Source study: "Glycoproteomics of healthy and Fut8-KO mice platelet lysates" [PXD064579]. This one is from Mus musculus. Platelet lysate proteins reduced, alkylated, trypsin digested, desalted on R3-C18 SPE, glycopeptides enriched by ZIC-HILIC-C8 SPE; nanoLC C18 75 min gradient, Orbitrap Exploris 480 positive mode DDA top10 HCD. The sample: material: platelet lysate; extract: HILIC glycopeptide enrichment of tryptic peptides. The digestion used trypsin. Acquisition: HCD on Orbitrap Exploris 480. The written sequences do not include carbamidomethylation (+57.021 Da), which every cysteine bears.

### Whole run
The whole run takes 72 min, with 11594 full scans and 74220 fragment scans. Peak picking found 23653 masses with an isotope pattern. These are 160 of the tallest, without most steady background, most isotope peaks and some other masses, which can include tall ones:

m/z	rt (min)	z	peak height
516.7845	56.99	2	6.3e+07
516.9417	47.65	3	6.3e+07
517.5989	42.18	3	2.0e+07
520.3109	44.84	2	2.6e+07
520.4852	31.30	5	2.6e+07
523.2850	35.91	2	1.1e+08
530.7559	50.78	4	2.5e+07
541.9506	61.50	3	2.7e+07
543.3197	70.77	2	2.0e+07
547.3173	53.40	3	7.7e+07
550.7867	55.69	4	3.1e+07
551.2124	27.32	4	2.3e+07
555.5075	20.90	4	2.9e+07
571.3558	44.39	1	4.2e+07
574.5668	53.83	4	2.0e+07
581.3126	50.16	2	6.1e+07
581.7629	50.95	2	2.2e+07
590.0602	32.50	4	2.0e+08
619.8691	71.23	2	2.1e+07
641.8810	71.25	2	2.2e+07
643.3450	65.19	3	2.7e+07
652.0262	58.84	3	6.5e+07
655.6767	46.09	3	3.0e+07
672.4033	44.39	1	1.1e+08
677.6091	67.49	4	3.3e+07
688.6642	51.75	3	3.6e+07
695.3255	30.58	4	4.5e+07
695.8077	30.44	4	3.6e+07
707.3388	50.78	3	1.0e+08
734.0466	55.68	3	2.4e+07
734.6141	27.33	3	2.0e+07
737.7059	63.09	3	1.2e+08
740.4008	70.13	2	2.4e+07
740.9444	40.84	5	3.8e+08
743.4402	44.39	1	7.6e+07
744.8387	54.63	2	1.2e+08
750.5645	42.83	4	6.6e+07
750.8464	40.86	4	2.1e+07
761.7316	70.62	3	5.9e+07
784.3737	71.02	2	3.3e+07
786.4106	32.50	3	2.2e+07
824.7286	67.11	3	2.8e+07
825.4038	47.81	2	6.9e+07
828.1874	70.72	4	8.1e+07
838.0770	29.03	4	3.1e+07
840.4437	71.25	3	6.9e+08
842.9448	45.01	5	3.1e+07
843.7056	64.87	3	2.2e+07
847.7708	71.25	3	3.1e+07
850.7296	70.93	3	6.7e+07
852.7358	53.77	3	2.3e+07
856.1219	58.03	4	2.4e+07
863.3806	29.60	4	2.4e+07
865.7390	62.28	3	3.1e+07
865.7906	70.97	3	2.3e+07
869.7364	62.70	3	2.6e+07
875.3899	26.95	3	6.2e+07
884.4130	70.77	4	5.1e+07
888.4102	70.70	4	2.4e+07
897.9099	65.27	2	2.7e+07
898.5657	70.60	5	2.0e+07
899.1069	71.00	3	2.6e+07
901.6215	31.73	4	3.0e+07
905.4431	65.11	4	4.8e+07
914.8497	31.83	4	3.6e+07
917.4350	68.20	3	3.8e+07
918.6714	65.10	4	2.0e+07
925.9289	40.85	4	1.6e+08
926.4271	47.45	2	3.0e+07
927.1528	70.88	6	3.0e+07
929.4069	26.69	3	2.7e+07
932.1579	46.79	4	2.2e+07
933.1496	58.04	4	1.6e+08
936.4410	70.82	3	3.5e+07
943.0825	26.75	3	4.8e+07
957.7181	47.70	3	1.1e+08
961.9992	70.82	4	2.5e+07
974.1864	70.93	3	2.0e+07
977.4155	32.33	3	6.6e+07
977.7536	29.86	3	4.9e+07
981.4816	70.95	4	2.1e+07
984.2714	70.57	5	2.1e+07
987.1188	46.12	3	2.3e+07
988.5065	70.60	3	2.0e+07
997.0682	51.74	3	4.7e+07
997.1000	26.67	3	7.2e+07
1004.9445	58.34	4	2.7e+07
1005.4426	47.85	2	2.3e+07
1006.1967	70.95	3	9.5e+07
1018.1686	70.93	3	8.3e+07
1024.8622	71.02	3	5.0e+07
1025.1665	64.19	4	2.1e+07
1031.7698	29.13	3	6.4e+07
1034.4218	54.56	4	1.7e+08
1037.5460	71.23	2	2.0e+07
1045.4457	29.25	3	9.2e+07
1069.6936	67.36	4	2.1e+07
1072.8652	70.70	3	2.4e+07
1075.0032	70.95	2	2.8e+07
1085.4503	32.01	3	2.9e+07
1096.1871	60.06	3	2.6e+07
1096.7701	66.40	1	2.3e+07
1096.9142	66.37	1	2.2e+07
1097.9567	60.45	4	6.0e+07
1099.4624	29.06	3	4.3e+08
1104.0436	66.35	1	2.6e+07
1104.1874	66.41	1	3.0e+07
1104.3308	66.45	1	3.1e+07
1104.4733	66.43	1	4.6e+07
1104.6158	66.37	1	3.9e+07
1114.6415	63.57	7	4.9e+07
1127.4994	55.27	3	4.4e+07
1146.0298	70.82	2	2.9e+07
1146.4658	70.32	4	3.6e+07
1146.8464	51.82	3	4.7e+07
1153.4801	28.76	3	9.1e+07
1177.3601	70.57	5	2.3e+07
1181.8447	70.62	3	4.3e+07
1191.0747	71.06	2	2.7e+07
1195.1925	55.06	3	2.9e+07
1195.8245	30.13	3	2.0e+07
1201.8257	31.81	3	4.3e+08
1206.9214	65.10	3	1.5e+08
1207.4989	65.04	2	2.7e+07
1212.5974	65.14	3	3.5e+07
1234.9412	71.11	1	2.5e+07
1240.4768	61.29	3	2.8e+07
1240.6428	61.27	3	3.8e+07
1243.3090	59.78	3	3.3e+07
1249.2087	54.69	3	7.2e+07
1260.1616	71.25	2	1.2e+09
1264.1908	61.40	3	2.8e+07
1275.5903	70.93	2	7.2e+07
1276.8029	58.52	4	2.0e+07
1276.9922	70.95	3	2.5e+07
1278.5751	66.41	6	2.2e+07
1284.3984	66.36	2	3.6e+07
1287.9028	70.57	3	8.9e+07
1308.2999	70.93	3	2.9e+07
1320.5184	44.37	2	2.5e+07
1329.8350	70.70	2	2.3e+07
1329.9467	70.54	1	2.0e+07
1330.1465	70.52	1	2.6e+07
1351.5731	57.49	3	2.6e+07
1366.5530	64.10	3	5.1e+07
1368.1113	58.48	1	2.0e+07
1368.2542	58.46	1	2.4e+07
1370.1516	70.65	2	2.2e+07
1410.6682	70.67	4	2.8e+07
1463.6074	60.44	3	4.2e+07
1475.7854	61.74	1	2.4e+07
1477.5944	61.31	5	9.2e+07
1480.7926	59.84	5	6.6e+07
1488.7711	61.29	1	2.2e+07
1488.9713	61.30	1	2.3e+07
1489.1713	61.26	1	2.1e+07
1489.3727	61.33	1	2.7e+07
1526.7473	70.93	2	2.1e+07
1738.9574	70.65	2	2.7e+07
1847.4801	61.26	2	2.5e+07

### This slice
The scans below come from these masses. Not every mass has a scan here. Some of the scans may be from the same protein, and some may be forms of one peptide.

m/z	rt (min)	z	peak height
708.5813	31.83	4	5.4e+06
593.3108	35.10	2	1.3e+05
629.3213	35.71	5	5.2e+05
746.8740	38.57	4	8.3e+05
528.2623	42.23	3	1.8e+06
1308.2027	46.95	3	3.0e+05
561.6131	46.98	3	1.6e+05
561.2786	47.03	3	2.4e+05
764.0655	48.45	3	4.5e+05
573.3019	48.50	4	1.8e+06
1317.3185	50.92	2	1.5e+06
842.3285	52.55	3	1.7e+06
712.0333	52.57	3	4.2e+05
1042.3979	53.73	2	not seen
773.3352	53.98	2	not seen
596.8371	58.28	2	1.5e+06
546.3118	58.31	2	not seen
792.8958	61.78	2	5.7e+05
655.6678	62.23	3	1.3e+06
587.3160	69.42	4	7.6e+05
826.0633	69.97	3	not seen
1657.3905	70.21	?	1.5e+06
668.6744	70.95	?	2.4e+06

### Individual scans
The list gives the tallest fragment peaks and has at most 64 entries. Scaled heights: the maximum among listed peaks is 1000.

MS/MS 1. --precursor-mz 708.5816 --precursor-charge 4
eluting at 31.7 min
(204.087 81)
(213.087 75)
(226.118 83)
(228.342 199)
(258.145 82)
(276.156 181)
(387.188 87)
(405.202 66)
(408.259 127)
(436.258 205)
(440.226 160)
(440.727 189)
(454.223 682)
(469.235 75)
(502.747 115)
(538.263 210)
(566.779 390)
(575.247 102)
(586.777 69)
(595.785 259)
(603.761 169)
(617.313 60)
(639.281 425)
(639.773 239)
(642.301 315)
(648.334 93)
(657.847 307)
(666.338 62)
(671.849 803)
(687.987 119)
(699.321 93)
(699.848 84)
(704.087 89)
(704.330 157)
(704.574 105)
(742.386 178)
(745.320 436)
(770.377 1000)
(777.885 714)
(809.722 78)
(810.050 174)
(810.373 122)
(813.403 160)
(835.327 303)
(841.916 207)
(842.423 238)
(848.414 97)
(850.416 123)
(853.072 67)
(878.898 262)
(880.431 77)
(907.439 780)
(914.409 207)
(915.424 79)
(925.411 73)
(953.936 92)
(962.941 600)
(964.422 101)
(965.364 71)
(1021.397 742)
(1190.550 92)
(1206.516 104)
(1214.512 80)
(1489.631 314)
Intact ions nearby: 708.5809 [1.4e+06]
Fragment matches: {"213.087": "internal PD", "226.118": "internal PAG", "258.145": "y2-H2O", "276.156": "y2", "387.188": "y3-H2O", "405.202": "y3", "436.258": "internal PAGPI", "454.223": "b9^2", "502.747": "b10^2", "538.263": "b11^2", "566.779": "b12^2", "575.247": "y10^2", "603.761": "y11^2", "639.281": "y12^2", "642.301": "y19^3", "666.338": "b21^3", "671.849": "b14^2", "687.987": "y20^3", "704.087": "p-H2O^4", "704.330": "p-NH3^4", "704.574": "p-NH3^4 isotope", "742.386": "a8", "745.320": "y14^2", "770.377": "b8", "777.885": "b16^2", "809.722": "b25^3", "810.050": "b25^3 isotope", "813.403": "b17^2", "835.327": "y7", "841.916": "b18^2", "842.423": "b18^2 isotope", "878.898": "y17^2", "907.439": "b9", "914.409": "y18^2", "953.936": "y19-H2O^2", "962.941": "y19^2", "1021.397": "y9", "1206.516": "y11", "1489.631": "y14"}
Candidate peptides:
* RAEAPSSAHPAGPIPDAGKGEGEEDEEK (prob. 0.90)
Source protein: Ras and Rab interactor 3 (Rin3, P59729)

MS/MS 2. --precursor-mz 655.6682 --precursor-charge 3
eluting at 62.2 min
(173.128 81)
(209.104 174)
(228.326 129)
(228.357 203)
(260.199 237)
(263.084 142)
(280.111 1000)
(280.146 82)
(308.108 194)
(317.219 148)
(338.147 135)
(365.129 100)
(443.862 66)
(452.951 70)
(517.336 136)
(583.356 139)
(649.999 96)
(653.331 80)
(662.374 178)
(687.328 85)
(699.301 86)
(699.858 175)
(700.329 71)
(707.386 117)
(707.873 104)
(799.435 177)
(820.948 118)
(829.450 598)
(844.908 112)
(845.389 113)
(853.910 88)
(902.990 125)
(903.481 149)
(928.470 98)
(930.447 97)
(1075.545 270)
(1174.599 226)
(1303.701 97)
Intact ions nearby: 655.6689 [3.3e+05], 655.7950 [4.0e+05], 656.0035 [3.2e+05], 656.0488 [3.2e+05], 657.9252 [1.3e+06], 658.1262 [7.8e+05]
Fragment matches: {"260.199": "y2", "280.111": "a2", "308.108": "b2", "365.129": "b3", "649.999": "p-NH3^3", "662.374": "y6", "687.328": "b12-NH3^2", "707.386": "y12-NH3^2", "799.435": "y7", "820.948": "y15-NH3^2", "829.450": "y15^2", "902.990": "y16^2", "928.470": "y8", "1075.545": "y9", "1174.599": "y10"}
Candidate peptides:
* CFGGLQKVFEHSSVELK (prob. 0.99)
Source protein: S-formylglutathione hydrolase (Esd, Q9R0P3)

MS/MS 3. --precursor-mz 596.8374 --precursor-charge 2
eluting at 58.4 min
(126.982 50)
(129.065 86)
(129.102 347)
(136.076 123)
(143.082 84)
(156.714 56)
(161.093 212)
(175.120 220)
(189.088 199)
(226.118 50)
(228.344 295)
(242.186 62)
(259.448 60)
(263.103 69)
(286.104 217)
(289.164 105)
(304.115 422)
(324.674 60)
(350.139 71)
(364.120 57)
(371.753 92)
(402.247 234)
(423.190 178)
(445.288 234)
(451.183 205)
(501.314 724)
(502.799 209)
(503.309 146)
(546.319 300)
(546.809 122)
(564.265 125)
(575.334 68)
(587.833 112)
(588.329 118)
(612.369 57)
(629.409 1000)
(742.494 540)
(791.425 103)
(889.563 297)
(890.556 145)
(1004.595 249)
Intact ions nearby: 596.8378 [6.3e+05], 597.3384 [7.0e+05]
Fragment matches: {"161.093": "a2", "175.120": "y1", "189.088": "b2", "242.186": "internal LK", "263.103": "internal DF", "286.104": "b3-H2O", "289.164": "y2", "304.115": "b3", "371.753": "y6^2", "402.247": "y3", "423.190": "a4", "445.288": "y7^2", "451.183": "b4", "501.314": "y4", "502.799": "y8^2", "546.319": "y9^2", "564.265": "b5", "587.833": "p-H2O^2", "588.329": "p-NH3^2", "629.409": "y5", "742.494": "y6", "791.425": "b7", "889.563": "y7", "1004.595": "y8"}
Candidate peptides:
* TSDFLKVLNR (prob. 0.99)
Source protein: Actin-related protein 2/3 complex subunit 2 (Arpc2, Q9CVB6)

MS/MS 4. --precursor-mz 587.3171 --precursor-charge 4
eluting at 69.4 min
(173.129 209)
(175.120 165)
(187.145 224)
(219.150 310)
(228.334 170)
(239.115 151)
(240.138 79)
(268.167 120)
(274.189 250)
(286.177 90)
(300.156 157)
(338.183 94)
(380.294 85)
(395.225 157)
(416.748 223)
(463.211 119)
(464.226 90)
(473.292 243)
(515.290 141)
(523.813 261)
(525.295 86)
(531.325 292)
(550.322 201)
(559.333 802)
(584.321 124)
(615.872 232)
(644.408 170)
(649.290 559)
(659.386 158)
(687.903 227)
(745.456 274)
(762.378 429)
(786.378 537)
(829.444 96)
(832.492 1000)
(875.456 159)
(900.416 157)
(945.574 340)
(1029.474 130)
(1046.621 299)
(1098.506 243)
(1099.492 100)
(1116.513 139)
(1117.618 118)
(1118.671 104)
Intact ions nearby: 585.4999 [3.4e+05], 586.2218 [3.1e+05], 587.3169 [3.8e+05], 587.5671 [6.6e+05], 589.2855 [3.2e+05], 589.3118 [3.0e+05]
Fragment matches: {"175.120": "y1", "219.150": "a2", "239.115": "internal TH", "268.167": "internal LAT-H2O", "274.189": "y2", "286.177": "internal LAT", "338.183": "internal VTH", "416.748": "y7^2", "473.292": "y8^2", "523.813": "y9^2", "531.325": "y4", "550.322": "y10-H2O^2", "559.333": "y10^2", "584.321": "b5", "615.872": "y11^2", "644.408": "y5", "659.386": "y12^2", "687.903": "y13^2", "745.456": "y6", "786.378": "b7", "829.444": "y15-H2O^2", "832.492": "y7", "945.574": "y8", "1029.474": "b9", "1046.621": "y9", "1098.506": "b10-H2O", "1116.513": "b10"}
Candidate peptides:
* FVTHVSDWGSLATISTIKEVR (prob. 0.99)
Source protein: Protein CREG1 (Creg1, O88668)

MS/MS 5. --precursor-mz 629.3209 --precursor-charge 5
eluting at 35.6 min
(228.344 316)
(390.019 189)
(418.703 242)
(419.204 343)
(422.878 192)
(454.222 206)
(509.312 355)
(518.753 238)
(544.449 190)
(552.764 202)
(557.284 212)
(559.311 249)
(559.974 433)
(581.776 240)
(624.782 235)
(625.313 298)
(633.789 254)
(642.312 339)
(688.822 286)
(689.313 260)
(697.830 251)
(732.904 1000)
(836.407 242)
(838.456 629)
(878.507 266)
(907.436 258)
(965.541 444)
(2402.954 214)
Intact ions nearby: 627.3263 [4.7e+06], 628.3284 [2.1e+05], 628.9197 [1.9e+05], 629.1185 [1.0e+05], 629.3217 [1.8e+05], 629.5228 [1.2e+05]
Fragment matches: {"418.703": "b7^2", "419.204": "b7^2 isotope", "454.222": "b8^2", "509.312": "y5", "552.764": "b10-H2O^2", "559.311": "y17^3", "581.776": "b11-NH3^2", "624.782": "b12-H2O^2", "625.313": "p-H2O^5", "633.789": "b12^2", "688.822": "b13-H2O^2", "689.313": "b13-NH3^2", "697.830": "b13^2", "732.904": "y15^2", "836.407": "b7", "838.456": "y17^2", "878.507": "y9", "907.436": "b8", "965.541": "y10"}
Candidate peptides:
* REHANIDAQSGSQAPNPSTTISPGKSPPPAK picked at isotope +2 (prob. 0.90)
Source protein: NAD-dependent protein deacetylase sirtuin-2 (Sirt2, Q8VDQ8)

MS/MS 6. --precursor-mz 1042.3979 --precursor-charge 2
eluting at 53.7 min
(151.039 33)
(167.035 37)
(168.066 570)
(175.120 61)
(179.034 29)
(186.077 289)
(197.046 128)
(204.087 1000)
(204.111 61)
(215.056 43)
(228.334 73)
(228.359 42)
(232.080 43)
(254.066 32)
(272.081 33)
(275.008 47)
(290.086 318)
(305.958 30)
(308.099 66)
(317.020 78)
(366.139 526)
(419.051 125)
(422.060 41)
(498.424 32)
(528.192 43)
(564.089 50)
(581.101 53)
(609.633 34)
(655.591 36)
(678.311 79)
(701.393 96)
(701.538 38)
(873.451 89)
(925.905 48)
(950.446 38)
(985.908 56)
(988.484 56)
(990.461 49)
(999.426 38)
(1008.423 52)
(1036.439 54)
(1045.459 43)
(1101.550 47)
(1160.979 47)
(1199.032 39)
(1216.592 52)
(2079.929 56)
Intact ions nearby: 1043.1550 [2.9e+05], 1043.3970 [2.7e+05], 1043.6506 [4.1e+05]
Fragment matches: no ion series assigned
Candidate peptides: unassigned

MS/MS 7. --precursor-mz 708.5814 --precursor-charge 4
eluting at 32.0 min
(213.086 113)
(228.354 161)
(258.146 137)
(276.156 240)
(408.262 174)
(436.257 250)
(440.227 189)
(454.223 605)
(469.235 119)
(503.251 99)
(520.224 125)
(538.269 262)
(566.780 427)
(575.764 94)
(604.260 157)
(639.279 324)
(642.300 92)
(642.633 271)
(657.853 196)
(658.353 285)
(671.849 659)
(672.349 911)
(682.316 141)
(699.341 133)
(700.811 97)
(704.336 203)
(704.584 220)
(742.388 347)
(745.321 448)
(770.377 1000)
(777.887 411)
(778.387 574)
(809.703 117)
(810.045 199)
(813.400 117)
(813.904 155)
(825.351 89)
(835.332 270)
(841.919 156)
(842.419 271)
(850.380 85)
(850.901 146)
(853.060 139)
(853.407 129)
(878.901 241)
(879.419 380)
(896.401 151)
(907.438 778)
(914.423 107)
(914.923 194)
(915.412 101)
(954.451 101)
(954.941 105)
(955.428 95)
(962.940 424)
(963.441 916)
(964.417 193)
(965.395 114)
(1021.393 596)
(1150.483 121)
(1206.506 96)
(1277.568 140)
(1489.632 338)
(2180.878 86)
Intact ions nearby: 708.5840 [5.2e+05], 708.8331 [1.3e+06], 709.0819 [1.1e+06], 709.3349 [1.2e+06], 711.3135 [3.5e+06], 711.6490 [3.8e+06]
Same precursor as scan 1 and at about the same time. Shared peaks include that scan's y11, y12^2, y14, y14^2, y17^2, y18^2, y19^2 and y19^3.
Fragment matches: {"213.086": "internal PD", "258.146": "y2-H2O", "276.156": "y2", "436.257": "internal PAGPI", "454.223": "b9^2", "520.224": "y4", "538.269": "b11^2", "566.780": "b12^2", "639.279": "y12^2", "642.300": "y19^3", "671.849": "b14^2", "672.349": "b14^2 isotope", "682.316": "b7-NH3", "699.341": "b7", "704.336": "p-NH3^4", "704.584": "p-NH3^4 isotope", "742.388": "a8", "745.321": "y14^2", "770.377": "b8", "777.887": "b16^2", "778.387": "b16^2 isotope", "809.703": "b25^3", "813.400": "b17^2", "813.904": "b17^2 isotope", "835.332": "y7", "841.919": "b18^2", "842.419": "b18^2 isotope", "850.380": "y16^2", "878.901": "y17^2", "907.438": "b9", "914.423": "y18^2", "914.923": "y18^2 isotope", "962.940": "y19^2", "963.441": "y19^2 isotope", "1021.393": "y9", "1206.506": "y11", "1277.568": "y12", "1489.632": "y14"}
Candidate peptides:
* RAEAPSSAHPAGPIPDAGKGEGEEDEEK (prob. 0.99)
Source protein: Ras and Rab interactor 3 (Rin3, P59729)

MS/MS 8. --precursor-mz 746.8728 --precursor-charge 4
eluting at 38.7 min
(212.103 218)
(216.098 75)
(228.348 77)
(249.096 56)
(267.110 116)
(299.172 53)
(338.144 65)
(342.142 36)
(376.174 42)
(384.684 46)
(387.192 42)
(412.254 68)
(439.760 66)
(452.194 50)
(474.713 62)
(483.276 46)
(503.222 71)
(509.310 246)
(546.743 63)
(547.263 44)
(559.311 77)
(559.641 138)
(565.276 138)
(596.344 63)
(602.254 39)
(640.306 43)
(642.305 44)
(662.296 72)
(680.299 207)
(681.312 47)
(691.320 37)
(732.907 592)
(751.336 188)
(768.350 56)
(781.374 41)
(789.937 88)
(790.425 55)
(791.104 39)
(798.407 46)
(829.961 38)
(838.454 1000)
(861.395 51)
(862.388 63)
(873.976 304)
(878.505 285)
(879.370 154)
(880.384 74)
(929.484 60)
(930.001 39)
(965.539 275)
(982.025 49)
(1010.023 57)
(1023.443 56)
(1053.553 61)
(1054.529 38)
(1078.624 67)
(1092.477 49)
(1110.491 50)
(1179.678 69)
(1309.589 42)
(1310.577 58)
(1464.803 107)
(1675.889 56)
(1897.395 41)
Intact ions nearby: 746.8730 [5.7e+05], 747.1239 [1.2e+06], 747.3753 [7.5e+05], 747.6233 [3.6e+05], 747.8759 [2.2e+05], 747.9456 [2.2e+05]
Fragment matches: {"212.103": "internal PN", "216.098": "internal QS", "249.096": "b2-H2O", "267.110": "b2", "299.172": "internal ANI", "338.144": "b3", "376.174": "b7^2", "412.254": "y4", "439.760": "y9^2", "452.194": "b4", "474.713": "b9-H2O^2", "483.276": "y10^2", "503.222": "b10-H2O^2", "509.310": "y5", "546.743": "b11-H2O^2", "547.263": "b5-H2O", "559.311": "y17^3", "559.641": "y17^3 isotope", "565.276": "b5", "596.344": "y6", "662.296": "b6-H2O", "680.299": "b6", "732.907": "y15^2", "751.336": "b7", "789.937": "y16^2", "838.454": "y17^2", "861.395": "b8-H2O", "873.976": "y18^2", "878.505": "y9", "929.484": "y19-NH3^2", "965.539": "y10", "1010.023": "y21^2", "1023.443": "b10", "1053.553": "y22^2", "1078.624": "y11", "1092.477": "b11-H2O", "1110.491": "b11", "1179.678": "y12", "1309.589": "b13", "1464.803": "y15", "1675.889": "y17"}
Candidate peptides:
* EHANIDAQSGSQAPNPSTTISPGKSPPPAK (prob. 0.99)
Source protein: NAD-dependent protein deacetylase sirtuin-2 (Sirt2, Q8VDQ8)

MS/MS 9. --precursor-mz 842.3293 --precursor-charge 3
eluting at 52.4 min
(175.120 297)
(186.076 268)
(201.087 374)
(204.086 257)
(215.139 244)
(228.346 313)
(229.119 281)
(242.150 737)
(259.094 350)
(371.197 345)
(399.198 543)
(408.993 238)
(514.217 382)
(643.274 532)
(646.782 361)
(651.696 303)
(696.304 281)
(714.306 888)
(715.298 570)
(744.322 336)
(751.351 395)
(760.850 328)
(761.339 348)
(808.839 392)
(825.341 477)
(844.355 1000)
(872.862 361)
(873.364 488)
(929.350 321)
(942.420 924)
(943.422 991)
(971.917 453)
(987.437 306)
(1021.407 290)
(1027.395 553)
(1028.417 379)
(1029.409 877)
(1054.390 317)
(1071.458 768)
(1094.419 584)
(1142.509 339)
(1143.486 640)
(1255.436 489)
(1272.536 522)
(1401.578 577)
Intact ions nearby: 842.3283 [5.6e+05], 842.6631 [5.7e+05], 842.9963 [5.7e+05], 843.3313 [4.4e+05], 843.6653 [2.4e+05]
Fragment matches: no ion series assigned
Candidate peptides: unknown

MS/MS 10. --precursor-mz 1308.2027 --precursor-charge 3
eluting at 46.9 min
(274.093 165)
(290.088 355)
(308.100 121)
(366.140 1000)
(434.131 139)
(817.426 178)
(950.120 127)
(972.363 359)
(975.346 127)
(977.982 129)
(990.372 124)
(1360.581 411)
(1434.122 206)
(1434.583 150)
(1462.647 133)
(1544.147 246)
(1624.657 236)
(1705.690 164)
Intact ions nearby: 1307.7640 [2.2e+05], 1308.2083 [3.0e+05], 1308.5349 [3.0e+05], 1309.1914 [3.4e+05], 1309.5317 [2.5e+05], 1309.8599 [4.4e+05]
Fragment matches: no ion series assigned
Candidate peptides: no reliable match

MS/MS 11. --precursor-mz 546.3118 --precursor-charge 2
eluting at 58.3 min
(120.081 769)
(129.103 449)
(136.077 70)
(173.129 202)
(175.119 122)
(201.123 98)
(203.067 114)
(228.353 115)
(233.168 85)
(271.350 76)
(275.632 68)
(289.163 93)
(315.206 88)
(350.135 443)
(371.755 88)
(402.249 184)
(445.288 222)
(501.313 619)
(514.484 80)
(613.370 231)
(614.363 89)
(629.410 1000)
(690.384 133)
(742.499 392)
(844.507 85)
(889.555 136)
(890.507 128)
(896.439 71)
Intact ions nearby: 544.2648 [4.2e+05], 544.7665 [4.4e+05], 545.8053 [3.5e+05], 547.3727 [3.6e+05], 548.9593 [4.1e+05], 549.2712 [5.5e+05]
Compared with scan 3, this peptide measures about 101.05 Da lighter. Recurring here: scan 3's y2, y3, y4, y5, y6, y6^2, y7 and y7^2. Moved by the same mass: scan 3's b3 to 203.067 (b2 here), b4 to 350.135 (b3 here), b7 to 690.384 (b6 here).
Fragment matches: {"120.081": "imm F", "175.119": "y1", "203.067": "b2", "289.163": "y2", "315.206": "y5^2", "350.135": "b3", "371.755": "y6^2", "402.249": "y3", "445.288": "y7^2", "501.313": "y4", "629.410": "y5", "690.384": "b6", "742.499": "y6", "889.555": "y7"}
Candidate peptides:
* SDFLKVLNR (prob. 0.99)
Source protein: Actin-related protein 2/3 complex subunit 2 (Arpc2, Q9CVB6)

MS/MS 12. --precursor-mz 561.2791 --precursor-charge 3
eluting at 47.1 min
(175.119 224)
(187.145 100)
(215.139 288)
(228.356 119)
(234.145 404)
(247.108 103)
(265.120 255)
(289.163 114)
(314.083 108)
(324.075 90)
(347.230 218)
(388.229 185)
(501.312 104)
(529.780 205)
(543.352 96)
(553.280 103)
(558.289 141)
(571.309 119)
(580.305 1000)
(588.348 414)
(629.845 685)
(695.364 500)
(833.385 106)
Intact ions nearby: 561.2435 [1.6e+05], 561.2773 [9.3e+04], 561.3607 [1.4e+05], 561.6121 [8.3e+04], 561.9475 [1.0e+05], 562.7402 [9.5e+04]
Fragment matches: {"175.119": "y1", "187.145": "internal TI-CO", "215.139": "internal TI", "265.120": "a2", "529.780": "y9^2", "571.309": "y10-H2O^2", "580.305": "y10^2", "629.845": "y11^2", "695.364": "y12^2"}
Candidate peptides:
* EYMVTIRPTEASER (prob. 0.90)
Source protein: Docking protein 2 (Dok2, O70469)

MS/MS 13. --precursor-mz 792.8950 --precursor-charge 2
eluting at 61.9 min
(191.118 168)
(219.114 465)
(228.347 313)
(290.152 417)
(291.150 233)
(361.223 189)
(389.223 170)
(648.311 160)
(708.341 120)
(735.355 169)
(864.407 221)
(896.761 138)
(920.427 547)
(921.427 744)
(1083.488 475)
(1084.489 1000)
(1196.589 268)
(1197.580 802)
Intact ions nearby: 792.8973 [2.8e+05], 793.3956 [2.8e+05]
Fragment matches: {"191.118": "a2", "219.114": "b2", "290.152": "b3", "361.223": "a4", "389.223": "b4", "920.427": "y9", "1083.488": "y10", "1196.589": "y11"}
Candidate peptides:
* FAAVLYGESGCALAR (prob. 0.90)
Source protein: Docking protein 2 (Dok2, O70469)

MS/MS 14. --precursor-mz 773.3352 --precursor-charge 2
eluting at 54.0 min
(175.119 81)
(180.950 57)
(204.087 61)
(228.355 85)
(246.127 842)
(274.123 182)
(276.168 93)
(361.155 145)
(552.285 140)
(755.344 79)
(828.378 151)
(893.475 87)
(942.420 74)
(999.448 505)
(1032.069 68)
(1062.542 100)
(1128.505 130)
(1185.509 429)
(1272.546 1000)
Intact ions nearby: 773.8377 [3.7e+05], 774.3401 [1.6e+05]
Fragment matches: {"175.119": "y1", "246.127": "a2", "274.123": "b2", "276.168": "y2", "361.155": "b3", "552.285": "y4", "828.378": "y6", "942.420": "y7", "999.448": "y8", "1128.505": "y9", "1185.509": "y10", "1272.546": "y11"}
Candidate peptides:
* CLSGEGNFEFETR (prob. 0.99)
Source protein: Docking protein 2 (Dok2, O70469)

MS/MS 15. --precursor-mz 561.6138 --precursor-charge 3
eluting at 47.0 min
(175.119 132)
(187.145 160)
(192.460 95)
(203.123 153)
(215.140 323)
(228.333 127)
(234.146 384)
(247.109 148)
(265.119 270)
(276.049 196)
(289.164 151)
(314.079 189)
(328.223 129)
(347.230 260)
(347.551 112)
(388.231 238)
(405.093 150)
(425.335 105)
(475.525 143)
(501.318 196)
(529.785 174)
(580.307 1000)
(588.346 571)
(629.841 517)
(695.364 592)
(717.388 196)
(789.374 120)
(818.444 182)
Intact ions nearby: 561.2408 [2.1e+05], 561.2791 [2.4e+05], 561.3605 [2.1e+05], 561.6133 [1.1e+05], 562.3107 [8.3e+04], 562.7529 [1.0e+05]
Fragment matches: {"175.119": "y1", "187.145": "internal TI-CO", "215.140": "internal TI", "265.119": "a2", "529.785": "y9^2", "580.307": "y10^2", "629.841": "y11^2", "695.364": "y12^2", "789.374": "y7"}
Candidate peptides:
* EYMVTIRPTEASER picked at isotope +1 (prob. 0.90)
Source protein: Docking protein 2 (Dok2, O70469)

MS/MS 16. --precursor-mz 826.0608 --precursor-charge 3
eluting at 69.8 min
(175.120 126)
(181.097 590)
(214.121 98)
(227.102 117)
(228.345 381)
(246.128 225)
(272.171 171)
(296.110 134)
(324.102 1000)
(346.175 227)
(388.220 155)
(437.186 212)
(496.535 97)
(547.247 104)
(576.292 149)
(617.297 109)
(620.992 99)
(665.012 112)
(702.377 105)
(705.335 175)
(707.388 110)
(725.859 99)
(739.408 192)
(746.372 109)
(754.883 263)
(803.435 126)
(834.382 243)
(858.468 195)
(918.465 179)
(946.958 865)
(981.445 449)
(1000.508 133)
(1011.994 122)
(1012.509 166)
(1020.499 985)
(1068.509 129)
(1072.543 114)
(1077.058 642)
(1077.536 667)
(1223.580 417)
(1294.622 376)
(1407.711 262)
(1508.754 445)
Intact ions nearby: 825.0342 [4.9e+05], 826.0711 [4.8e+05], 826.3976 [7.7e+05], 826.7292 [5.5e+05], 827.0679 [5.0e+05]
Fragment matches: {"175.120": "y1", "214.121": "internal NV", "272.171": "y2", "296.110": "a2", "324.102": "b2", "437.186": "b3", "705.335": "y6", "746.372": "y13-NH3^2", "754.883": "y13^2", "834.382": "y7", "918.465": "y16^2", "946.958": "y17^2", "981.445": "y8", "1011.994": "y18-NH3^2", "1020.499": "y18^2", "1077.058": "y19^2", "1223.580": "y10", "1294.622": "y11", "1407.711": "y12", "1508.754": "y13"}
Candidate peptides:
* YCLFGNNVTLANKFESCSVPR (prob. 0.99)
Source protein: Guanylate cyclase soluble subunit alpha-1 (Gucy1a1, Q9ERL9)

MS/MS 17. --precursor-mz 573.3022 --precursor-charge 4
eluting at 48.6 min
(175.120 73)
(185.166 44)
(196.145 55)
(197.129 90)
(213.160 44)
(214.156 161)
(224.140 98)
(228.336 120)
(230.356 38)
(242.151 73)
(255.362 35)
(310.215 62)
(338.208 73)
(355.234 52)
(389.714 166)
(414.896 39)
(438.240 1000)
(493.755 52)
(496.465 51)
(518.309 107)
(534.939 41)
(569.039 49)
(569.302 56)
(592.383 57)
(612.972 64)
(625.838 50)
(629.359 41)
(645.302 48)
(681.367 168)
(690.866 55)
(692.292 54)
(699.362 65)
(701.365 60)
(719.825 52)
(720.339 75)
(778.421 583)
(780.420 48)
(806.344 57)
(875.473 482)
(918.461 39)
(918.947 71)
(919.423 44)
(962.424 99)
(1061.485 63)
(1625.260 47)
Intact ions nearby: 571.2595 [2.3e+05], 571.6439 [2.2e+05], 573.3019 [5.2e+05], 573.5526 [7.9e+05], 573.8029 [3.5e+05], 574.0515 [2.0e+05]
Fragment matches: {"175.120": "y1", "185.166": "internal IV-CO", "213.160": "internal IV", "214.156": "a2", "224.140": "b2-H2O", "242.151": "b2", "338.208": "b3-NH3", "355.234": "b3", "389.714": "y6^2", "438.240": "y7^2", "493.755": "y8-H2O^2", "518.309": "y4", "569.039": "p-NH3^4", "592.383": "b6-H2O", "612.972": "y16^3", "645.302": "y11-H2O^2", "681.367": "y5", "699.362": "b13-H2O^2", "701.365": "internal PPYSQK", "719.825": "y12^2", "778.421": "y6", "875.473": "y7", "918.947": "y16^2"}
Candidate peptides:
* QLIVGVNKMDSTEPPYSQKR (prob. 0.90)
Source protein: Elongation factor 1-alpha 1 (Eef1a1, P10126)

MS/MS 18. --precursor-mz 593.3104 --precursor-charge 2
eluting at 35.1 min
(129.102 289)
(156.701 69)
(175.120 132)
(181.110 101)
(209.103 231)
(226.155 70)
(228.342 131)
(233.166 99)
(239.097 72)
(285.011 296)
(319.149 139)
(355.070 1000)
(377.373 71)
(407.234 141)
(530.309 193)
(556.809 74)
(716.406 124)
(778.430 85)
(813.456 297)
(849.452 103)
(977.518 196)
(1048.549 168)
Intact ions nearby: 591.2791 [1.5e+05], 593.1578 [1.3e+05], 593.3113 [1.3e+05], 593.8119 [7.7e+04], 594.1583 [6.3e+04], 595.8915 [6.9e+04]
Fragment matches: {"175.120": "y1", "181.110": "a2", "209.103": "b2", "319.149": "b3-H2O", "778.430": "y7", "849.452": "y8", "977.518": "y9", "1048.549": "y10"}
Candidate peptides:
* HAQANGFSVVR (prob. 0.90)
* HAQASYRQPK (prob. 0.05)
Source protein: Methionine aminopeptidase 1 (Metap1, Q8BP48)

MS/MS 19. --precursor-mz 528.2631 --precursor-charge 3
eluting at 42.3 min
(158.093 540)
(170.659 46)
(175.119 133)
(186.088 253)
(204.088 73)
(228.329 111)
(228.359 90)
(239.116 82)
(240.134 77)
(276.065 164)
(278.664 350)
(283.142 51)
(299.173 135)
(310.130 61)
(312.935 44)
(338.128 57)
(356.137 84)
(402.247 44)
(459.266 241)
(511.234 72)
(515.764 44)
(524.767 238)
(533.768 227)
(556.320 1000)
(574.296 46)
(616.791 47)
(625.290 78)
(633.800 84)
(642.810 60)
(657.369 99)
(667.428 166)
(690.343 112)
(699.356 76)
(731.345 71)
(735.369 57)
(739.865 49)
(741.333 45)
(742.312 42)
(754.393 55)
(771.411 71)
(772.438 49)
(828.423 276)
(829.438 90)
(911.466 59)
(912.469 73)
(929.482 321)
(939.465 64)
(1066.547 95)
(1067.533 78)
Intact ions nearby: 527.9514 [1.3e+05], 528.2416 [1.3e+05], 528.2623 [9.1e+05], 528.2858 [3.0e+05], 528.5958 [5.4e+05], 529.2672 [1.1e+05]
Fragment matches: {"158.093": "a2", "175.119": "y1", "186.088": "b2", "299.173": "b3", "402.247": "y3", "459.266": "y4", "633.800": "y11-H2O^2", "642.810": "y11^2", "690.343": "y12-H2O^2", "699.356": "y12^2"}
Candidate peptides:
* NALWHTGNTEGQVR (prob. 0.65)
Source protein: Thrombospondin-2 (Thbs2, Q03350), if the peptide is right

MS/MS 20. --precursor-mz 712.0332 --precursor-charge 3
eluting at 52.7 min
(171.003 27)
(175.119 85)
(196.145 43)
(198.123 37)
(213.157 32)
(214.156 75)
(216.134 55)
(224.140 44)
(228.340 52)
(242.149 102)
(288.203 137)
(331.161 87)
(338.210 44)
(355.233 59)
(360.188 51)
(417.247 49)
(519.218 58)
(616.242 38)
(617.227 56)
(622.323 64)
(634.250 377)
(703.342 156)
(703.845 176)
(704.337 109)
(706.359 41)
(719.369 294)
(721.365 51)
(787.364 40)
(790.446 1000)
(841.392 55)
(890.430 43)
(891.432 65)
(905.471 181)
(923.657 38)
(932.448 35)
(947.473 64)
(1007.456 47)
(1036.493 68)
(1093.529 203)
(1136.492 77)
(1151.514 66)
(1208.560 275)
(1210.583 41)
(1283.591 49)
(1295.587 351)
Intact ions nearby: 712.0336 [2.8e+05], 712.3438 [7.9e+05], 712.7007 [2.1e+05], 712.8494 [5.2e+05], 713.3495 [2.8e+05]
Against scan 17, the neutral mass is about 156.10 Da lighter. Shared peaks include scan 17's b2 and b3. Moved by the same mass, divided by the ion's charge: scan 17's y6 to 622.323 (y5 here), y7 to 719.369 (y6 here), y7^2 to 360.188 (y6^2 here).
Fragment matches: {"214.156": "a2", "224.140": "b2-H2O", "242.149": "b2", "338.210": "b3-NH3", "355.233": "b3", "360.188": "y6^2", "622.323": "y5", "706.359": "p-NH3^3", "719.369": "y6", "890.430": "y16^2", "1036.493": "y9", "1151.514": "y10"}
Candidate peptides:
* QLIVGVNKMDSTEPPYSQK (prob. 0.90)
Source protein: Elongation factor 1-alpha 1 (Eef1a1, P10126)

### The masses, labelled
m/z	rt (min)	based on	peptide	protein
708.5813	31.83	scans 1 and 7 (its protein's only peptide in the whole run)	RAEAPSSAHPAGPIPDAGKGEGEEDEEK	Rin3 (rests on one peptide)
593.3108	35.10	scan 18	HAQANGFSVVR	Metap1
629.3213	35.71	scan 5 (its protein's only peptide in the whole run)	REHANIDAQSGSQAPNPSTTISPGKSPPPAK picked at isotope +2	Sirt2 (rests on one peptide)
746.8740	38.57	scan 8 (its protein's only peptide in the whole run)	EHANIDAQSGSQAPNPSTTISPGKSPPPAK	Sirt2 (rests on one peptide)
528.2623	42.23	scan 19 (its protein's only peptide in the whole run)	NALWHTGNTEGQVR (uncertain)	Thbs2, if the peptide is right (rests on one peptide)
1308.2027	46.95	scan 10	unlabelled	-
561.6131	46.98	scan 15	EYMVTIRPTEASER picked at isotope +1	Dok2
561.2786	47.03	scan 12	EYMVTIRPTEASER	Dok2
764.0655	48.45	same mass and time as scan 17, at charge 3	QLIVGVNKMDSTEPPYSQKR	Eef1a1
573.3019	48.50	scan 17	QLIVGVNKMDSTEPPYSQKR	Eef1a1
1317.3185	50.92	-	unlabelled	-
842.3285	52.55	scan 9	unlabelled	-
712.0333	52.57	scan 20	QLIVGVNKMDSTEPPYSQK	Eef1a1
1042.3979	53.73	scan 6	unlabelled	-
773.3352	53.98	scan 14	CLSGEGNFEFETR	Dok2
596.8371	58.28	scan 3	TSDFLKVLNR	Arpc2
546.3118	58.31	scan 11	SDFLKVLNR	Arpc2
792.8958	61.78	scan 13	FAAVLYGESGCALAR	Dok2
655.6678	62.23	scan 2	CFGGLQKVFEHSSVELK	Esd
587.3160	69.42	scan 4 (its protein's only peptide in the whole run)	FVTHVSDWGSLATISTIKEVR	Creg1 (rests on one peptide)
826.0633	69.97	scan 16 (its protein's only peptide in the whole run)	YCLFGNNVTLANKFESCSVPR	Gucy1a1 (rests on one peptide)
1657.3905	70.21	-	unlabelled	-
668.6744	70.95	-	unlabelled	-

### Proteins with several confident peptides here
- Scans 3 and 11: 2 peptides of Actin-related protein 2/3 complex subunit 2 (Arpc2, Q9CVB6). These scans cover residues 270-279 of its 300 residues.
- Scans 5 and 8: 2 peptides of NAD-dependent protein deacetylase sirtuin-2 (Sirt2, Q8VDQ8). These scans cover residues 347-377 of its 389 residues.
- Scans 12, 13, 14 and 15: 3 peptides of Docking protein 2 (Dok2, O70469). These scans cover residues 29-43, 152-165 and 219-231 of its 412 residues.
- Scans 17 and 20: 2 peptides of Elongation factor 1-alpha 1 (Eef1a1, P10126). These scans cover residues 147-166 of its 462 residues.